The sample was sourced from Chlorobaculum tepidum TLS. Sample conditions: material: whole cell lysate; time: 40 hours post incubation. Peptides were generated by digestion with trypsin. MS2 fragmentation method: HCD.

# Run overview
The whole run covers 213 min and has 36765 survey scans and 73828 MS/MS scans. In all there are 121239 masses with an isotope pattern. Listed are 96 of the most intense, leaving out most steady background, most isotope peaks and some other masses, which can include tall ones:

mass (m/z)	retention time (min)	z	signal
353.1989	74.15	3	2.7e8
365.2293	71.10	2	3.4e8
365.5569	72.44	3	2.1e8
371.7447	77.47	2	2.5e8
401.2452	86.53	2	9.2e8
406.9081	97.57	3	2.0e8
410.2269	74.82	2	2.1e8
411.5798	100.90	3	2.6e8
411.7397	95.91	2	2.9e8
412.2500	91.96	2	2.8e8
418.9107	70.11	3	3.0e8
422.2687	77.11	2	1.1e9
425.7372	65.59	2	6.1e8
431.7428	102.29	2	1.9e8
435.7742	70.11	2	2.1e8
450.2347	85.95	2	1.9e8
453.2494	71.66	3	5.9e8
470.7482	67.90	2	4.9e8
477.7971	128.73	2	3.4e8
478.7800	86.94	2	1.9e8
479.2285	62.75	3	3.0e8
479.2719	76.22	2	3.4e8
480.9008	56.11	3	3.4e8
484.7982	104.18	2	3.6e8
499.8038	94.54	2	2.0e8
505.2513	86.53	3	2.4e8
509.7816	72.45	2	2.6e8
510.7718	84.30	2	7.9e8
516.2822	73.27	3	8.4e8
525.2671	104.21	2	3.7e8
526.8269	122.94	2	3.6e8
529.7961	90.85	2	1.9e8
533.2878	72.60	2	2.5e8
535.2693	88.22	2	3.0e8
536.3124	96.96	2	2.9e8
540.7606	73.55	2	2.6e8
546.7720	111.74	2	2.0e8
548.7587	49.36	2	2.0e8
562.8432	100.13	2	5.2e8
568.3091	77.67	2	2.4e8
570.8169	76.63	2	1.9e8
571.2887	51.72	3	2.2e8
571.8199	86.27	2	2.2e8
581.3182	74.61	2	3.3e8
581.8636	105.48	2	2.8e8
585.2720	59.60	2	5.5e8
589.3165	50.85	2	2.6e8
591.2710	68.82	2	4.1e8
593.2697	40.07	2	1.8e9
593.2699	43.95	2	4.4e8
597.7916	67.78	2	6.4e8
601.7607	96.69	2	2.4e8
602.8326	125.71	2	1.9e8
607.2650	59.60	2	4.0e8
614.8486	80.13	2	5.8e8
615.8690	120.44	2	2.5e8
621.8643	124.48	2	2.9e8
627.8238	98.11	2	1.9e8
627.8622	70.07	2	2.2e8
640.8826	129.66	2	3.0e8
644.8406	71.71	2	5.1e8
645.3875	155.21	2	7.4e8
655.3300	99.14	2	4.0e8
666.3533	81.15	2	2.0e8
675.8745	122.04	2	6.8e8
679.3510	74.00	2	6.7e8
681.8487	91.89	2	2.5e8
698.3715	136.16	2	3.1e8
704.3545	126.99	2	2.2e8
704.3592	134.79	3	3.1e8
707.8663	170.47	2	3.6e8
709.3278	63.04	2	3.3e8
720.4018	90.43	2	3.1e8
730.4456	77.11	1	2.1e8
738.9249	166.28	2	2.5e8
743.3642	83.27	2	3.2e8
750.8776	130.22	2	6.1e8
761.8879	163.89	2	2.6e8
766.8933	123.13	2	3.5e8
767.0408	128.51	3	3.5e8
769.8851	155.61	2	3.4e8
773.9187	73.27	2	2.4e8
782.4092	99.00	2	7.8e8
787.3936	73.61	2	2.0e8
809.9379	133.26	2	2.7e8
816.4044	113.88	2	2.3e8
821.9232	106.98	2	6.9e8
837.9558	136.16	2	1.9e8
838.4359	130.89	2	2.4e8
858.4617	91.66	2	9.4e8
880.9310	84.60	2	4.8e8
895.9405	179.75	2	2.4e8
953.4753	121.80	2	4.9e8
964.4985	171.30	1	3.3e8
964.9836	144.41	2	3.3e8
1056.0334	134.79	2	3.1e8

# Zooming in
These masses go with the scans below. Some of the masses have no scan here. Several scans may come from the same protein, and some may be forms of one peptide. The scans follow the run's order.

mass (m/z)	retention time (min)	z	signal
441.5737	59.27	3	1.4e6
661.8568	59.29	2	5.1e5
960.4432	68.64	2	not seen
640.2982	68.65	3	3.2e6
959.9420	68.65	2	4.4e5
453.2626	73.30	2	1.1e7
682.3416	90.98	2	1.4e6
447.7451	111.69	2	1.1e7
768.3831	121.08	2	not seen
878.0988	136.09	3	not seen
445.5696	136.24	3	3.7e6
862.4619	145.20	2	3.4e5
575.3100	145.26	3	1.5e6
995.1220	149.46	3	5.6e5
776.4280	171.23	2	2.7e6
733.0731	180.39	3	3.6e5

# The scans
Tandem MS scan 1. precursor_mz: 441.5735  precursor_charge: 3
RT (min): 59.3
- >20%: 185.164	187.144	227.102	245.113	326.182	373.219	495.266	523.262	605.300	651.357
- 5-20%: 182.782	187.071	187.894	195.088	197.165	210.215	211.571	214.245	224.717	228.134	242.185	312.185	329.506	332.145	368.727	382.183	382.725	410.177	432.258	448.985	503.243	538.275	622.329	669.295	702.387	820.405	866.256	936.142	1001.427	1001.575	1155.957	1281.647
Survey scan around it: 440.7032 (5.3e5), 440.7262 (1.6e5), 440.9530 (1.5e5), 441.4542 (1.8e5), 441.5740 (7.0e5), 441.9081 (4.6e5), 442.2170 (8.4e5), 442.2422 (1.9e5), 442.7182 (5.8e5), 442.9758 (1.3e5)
Interpreted peaks:
y2	245.113
b7	651.357
b7^2+	326.182
y2-18	227.102
b9^2+	432.258
y3	332.145
b8^2+	382.725
b2	242.185
Interpretation: LKAGSGHIVQSPE (firm, 99%)

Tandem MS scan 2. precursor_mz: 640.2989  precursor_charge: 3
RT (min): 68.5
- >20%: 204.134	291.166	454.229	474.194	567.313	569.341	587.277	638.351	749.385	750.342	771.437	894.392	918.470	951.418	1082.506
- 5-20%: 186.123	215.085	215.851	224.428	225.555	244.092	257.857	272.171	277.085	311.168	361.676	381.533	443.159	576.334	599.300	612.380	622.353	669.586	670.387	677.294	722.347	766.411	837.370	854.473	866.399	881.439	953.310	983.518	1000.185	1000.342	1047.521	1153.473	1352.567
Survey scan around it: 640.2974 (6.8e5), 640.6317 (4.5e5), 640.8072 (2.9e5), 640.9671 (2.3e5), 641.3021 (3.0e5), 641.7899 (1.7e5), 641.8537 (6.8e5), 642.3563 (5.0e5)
Interpreted peaks:
y4	454.229
b6	750.342
y3	291.166
y6	638.351
b4	474.194
b5	587.277
y5	567.313
y7-17	749.385
b9	951.418
b8	894.392
y11	1082.506
y2	204.134
b7	837.370
b11	1153.473
b13	1352.567
y7	766.411
y8	881.439
a8	866.399
a6	722.347
y2-18	186.123
y6-17^2+	311.168
internal-DQ	244.092
Interpretation: SDRDIYSGGSDQAIYSGK (firm, 99%)

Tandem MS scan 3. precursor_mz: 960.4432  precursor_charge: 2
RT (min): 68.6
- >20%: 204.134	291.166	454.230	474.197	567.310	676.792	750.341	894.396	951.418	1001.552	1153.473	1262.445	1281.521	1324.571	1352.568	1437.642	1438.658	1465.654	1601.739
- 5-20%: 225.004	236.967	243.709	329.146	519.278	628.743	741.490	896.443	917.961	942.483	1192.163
Interpreted peaks:
y4	454.230
y3	291.166
b13	1352.568
b11	1153.473
a13	1324.571
y2	204.134
b14	1465.654
b6	750.341
b13^2+	676.792
b8	894.396
y5	567.310
b9	951.418
b4	474.197
b12	1281.521
Interpretation: SDRDIYSGGSDQAIYSGK selected as M+1 (firm, 99%)

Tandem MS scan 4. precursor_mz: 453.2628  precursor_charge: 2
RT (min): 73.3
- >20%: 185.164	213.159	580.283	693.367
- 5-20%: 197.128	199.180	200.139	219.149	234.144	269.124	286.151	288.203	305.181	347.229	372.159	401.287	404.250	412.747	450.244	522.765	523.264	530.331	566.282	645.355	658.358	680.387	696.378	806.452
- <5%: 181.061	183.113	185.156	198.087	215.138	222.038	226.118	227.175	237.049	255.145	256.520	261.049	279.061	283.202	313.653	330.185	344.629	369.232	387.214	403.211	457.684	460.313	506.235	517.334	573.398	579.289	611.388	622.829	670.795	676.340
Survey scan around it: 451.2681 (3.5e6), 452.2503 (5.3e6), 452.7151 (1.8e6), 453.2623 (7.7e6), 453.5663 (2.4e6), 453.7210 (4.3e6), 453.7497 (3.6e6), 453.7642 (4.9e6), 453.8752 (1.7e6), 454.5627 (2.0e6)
Interpreted peaks:
y6	693.367
y5	580.283
a2	185.164
b2	213.159
y7	806.452
y4	523.264
internal-LL-28	199.180
y2-17	286.151
y4-17	506.235
y6-17	676.340
internal-LL	227.175
Interpretation: VLLGGYQR (firm, 98%)

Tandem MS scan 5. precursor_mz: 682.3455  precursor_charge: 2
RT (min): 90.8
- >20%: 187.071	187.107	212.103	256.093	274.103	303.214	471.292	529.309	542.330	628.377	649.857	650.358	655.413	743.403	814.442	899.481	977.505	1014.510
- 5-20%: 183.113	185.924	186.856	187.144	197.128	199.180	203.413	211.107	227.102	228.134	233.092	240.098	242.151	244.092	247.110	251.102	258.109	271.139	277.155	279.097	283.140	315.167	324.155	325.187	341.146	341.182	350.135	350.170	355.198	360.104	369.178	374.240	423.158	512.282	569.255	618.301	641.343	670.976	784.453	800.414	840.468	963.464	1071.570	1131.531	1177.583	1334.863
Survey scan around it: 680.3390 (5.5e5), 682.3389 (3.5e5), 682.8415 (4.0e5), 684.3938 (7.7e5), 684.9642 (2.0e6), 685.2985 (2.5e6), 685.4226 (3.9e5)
Interpreted peaks:
y8	977.505
y5	628.377
y7	814.442
y4	529.309
b3	274.103
y6	743.403
b3-18	256.093
b2	187.071
y2	303.214
y4-17	512.282
internal-PEK	355.198
b4-18	369.178
internal-YAD	350.135
Interpretation: GESLYADVPEKR (firm, 99%)

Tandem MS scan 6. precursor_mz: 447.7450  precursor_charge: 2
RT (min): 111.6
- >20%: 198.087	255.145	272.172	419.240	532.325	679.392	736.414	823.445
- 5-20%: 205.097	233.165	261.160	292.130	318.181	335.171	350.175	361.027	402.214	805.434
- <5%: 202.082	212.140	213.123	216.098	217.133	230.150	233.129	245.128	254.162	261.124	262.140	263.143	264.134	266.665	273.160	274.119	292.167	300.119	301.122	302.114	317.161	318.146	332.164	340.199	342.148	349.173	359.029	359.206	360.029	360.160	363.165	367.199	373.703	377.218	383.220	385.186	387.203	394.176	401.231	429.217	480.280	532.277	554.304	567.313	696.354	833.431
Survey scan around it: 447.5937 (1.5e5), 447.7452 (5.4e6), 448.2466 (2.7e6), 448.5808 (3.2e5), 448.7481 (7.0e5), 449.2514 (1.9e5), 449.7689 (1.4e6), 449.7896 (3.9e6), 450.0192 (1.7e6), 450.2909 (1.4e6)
Interpreted peaks:
y4	532.325
y6	736.414
y3	419.240
y2	272.172
y2-17	255.145
y5	679.392
y7	823.445
b3-18	198.087
a4	335.171
internal-FL-28	233.165
internal-GFL	318.181
internal-SGF	292.130
y3-17	402.214
internal-GF	205.097
internal-FL	261.160
y7-18	805.434
b3	216.098
internal-SGF-18	274.119
y3-18	401.231
internal-FP	245.128
b4	363.165
y2-18	254.162
internal-FP-28	217.133
y4^2+	266.665
y5^2+	340.199
Interpretation: ASGFLFPR (firm, 99%)

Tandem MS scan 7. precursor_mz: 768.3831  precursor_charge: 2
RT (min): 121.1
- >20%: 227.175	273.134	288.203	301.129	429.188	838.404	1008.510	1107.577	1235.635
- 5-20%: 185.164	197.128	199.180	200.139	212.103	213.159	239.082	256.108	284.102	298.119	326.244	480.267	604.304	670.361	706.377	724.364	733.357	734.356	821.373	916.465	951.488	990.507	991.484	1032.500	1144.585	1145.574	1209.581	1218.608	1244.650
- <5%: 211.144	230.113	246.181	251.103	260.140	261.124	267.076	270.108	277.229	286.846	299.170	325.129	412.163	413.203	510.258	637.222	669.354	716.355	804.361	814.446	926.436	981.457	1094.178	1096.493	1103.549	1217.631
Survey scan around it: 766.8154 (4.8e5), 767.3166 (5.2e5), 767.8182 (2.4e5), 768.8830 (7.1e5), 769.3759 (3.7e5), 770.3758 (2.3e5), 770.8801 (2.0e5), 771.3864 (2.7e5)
Interpreted peaks:
y9	1008.510
y2	288.203
y10	1107.577
a2	273.134
b3	429.188
y11	1235.635
b2	301.129
y7	838.404
y11-17	1218.608
y8	951.488
y6	724.364
b2-17	284.102
y7-17	821.373
y9-17	991.484
y9-18	990.507
b3-17	412.163
y11-18	1217.631
Interpretation: NWQVGLNTGYDLR (firm, 99%)

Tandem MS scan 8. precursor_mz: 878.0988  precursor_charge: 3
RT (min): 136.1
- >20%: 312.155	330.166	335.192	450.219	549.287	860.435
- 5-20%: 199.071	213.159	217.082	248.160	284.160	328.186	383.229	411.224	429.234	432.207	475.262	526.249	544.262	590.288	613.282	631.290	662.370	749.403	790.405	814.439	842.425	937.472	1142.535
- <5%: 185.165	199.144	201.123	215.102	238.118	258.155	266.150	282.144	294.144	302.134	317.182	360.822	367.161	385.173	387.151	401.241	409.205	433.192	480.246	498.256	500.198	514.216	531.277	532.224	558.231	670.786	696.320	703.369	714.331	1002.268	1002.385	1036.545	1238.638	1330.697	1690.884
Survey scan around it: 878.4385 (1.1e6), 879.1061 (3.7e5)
Interpreted peaks:
y8	937.472
y7	790.405
b4-17	411.224
y4	475.262
y5	590.288
b11-18	1142.535
y9	1036.545
y11	1238.638
b2	199.144
y6	703.369
y2-18	258.155
Interpretation: VVTQTINDSDSYATTVFSLDAQTR (good, 90%)

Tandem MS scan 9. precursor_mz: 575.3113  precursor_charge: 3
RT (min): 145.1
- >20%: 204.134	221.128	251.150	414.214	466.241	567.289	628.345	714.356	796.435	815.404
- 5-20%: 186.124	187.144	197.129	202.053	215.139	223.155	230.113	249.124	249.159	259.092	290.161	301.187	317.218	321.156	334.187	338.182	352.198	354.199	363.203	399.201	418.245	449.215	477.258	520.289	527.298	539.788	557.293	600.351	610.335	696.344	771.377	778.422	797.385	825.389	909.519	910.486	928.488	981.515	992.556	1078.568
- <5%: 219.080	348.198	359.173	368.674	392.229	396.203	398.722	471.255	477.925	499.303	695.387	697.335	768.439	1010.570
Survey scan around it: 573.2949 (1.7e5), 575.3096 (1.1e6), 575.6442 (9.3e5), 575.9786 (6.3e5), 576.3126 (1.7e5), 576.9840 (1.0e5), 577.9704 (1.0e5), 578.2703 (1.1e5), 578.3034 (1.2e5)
Interpreted peaks:
y4	567.289
y5	714.356
y6	815.404
b5	628.345
b3	414.214
b7	796.435
internal-TF-28	221.128
y3	466.241
internal-LH	251.150
b4	527.298
y2	338.182
b8	909.519
y7	928.488
b5-18	610.335
a2	249.159
y2-17	321.156
y9-18	1078.568
internal-LH-28	223.155
b9-18	992.556
y7-18	910.486
internal-HLT	352.198
internal-LT	215.139
y9-18^2+	539.788
y5-18	696.344
internal-TF	249.124
internal-HLT-18	334.187
b7-18	778.422
b6^2+	363.203
y8-18	981.515
a5	600.351
y6-18^2+	399.201
y3-17	449.215
internal-TQ	230.113
b6-18^2+	354.199
internal-LT-28	187.144
internal-LT-18	197.129
a7	768.439
a4	499.303
b7^2+	398.722
b9	1010.570
b3-18	396.203
y5-17	697.335
Interpretation: YLHLTPALTFTQYR (firm, 99%)

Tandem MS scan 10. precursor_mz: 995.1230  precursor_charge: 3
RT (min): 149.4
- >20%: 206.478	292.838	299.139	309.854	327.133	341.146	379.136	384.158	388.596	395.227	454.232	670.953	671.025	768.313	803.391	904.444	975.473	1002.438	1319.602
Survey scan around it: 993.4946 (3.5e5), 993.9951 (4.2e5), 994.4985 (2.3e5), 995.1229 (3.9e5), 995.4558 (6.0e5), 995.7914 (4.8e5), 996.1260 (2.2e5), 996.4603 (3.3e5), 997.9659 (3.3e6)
Interpreted peaks:
y12	1319.602
internal-PEN	341.146
b2	327.133
y7	803.391
y9	975.473
a2	299.139
y8	904.444
y3	395.227
Interpretation: YYYGYTSVDPENLVTDQATSYASFTK (tentative, 60%)

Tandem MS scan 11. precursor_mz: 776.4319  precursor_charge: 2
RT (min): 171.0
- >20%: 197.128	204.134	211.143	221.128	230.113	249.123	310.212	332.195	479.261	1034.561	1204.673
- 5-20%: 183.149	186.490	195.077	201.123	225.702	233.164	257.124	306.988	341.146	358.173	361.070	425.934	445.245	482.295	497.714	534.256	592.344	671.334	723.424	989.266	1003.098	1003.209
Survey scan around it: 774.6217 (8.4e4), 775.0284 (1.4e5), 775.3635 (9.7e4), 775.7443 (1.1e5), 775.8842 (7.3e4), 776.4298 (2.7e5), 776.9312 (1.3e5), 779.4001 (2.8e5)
Interpreted peaks:
a2	221.128
b2	249.123
y9	1034.561
y11	1204.673
y4	479.261
y3	332.195
y2	204.134
y5	592.344
internal-LS	201.123
Interpretation: TFVGLSLQNIFQGK (firm, 99%)

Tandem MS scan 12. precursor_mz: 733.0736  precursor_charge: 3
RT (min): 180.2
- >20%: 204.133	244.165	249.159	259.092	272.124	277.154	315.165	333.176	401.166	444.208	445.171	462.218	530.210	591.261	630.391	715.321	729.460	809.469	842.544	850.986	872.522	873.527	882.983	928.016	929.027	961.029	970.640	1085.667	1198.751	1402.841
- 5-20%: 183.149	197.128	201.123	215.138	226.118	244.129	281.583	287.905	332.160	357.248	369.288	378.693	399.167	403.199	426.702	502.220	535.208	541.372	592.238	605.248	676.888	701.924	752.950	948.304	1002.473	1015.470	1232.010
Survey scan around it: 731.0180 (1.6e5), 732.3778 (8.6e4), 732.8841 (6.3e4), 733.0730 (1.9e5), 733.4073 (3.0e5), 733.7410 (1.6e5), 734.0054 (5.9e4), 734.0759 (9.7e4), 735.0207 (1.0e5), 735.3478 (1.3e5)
Interpreted peaks:
a2	249.159
y6	630.391
y7	729.460
y8	842.544
y11	1198.751
y10	1085.667
y18-64^2+	929.027
y18^2+	961.029
y9	970.640
y16^2+	882.983
y16-64^2+	850.986
b2	277.154
y15^2+	809.469
y13	1402.841
y13^2+	701.924
Interpretation: LYGVM(+15.99)NTGFLDKLVGLTAIR (firm, 99%)

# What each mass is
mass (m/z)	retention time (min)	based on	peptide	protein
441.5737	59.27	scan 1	LKAGSGHIVQSPE	LPS-assembly protein LptD central domain-containing protein (Q8KF09)
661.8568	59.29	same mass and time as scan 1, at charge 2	LKAGSGHIVQSPE	LPS-assembly protein LptD central domain-containing protein (Q8KF09)
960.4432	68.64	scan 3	SDRDIYSGGSDQAIYSGK selected as M+1	LPS-assembly protein LptD central domain-containing protein (Q8KF09)
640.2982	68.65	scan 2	SDRDIYSGGSDQAIYSGK	LPS-assembly protein LptD central domain-containing protein (Q8KF09)
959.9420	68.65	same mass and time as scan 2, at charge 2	SDRDIYSGGSDQAIYSGK	LPS-assembly protein LptD central domain-containing protein (Q8KF09)
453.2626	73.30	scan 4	VLLGGYQR	LPS-assembly protein LptD central domain-containing protein (Q8KF09)
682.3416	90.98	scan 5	GESLYADVPEKR	LPS-assembly protein LptD central domain-containing protein (Q8KF09)
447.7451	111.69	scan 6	ASGFLFPR	LPS-assembly protein LptD central domain-containing protein (Q8KF09)
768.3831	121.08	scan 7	NWQVGLNTGYDLR	LPS-assembly protein LptD central domain-containing protein (Q8KF09)
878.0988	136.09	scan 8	VVTQTINDSDSYATTVFSLDAQTR	LPS-assembly protein LptD central domain-containing protein (Q8KF09)
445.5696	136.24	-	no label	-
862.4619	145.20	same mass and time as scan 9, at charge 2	YLHLTPALTFTQYR	LPS-assembly protein LptD central domain-containing protein (Q8KF09)
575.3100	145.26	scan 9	YLHLTPALTFTQYR	LPS-assembly protein LptD central domain-containing protein (Q8KF09)
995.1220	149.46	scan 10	YYYGYTSVDPENLVTDQATSYASFTK (uncertain)	LPS-assembly protein LptD central domain-containing protein (Q8KF09), if the peptide is right
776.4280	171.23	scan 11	TFVGLSLQNIFQGK	LPS-assembly protein LptD central domain-containing protein (Q8KF09)
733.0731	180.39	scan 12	LYGVM(+15.99)NTGFLDKLVGLTAIR	LPS-assembly protein LptD central domain-containing protein (Q8KF09)

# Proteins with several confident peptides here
- Scans 1, 2, 3, 4, 5, 6, 7, 8, 9, 11 and 12: 10 peptides of LPS-assembly protein LptD central domain-containing protein (CT0523, Q8KF09). These scans cover residues 187-204, 284-291, 431-438, 563-576, 592-635, 676-701, 890-902 and 951-963 of its 963 residues. Scan 10 may belong here too.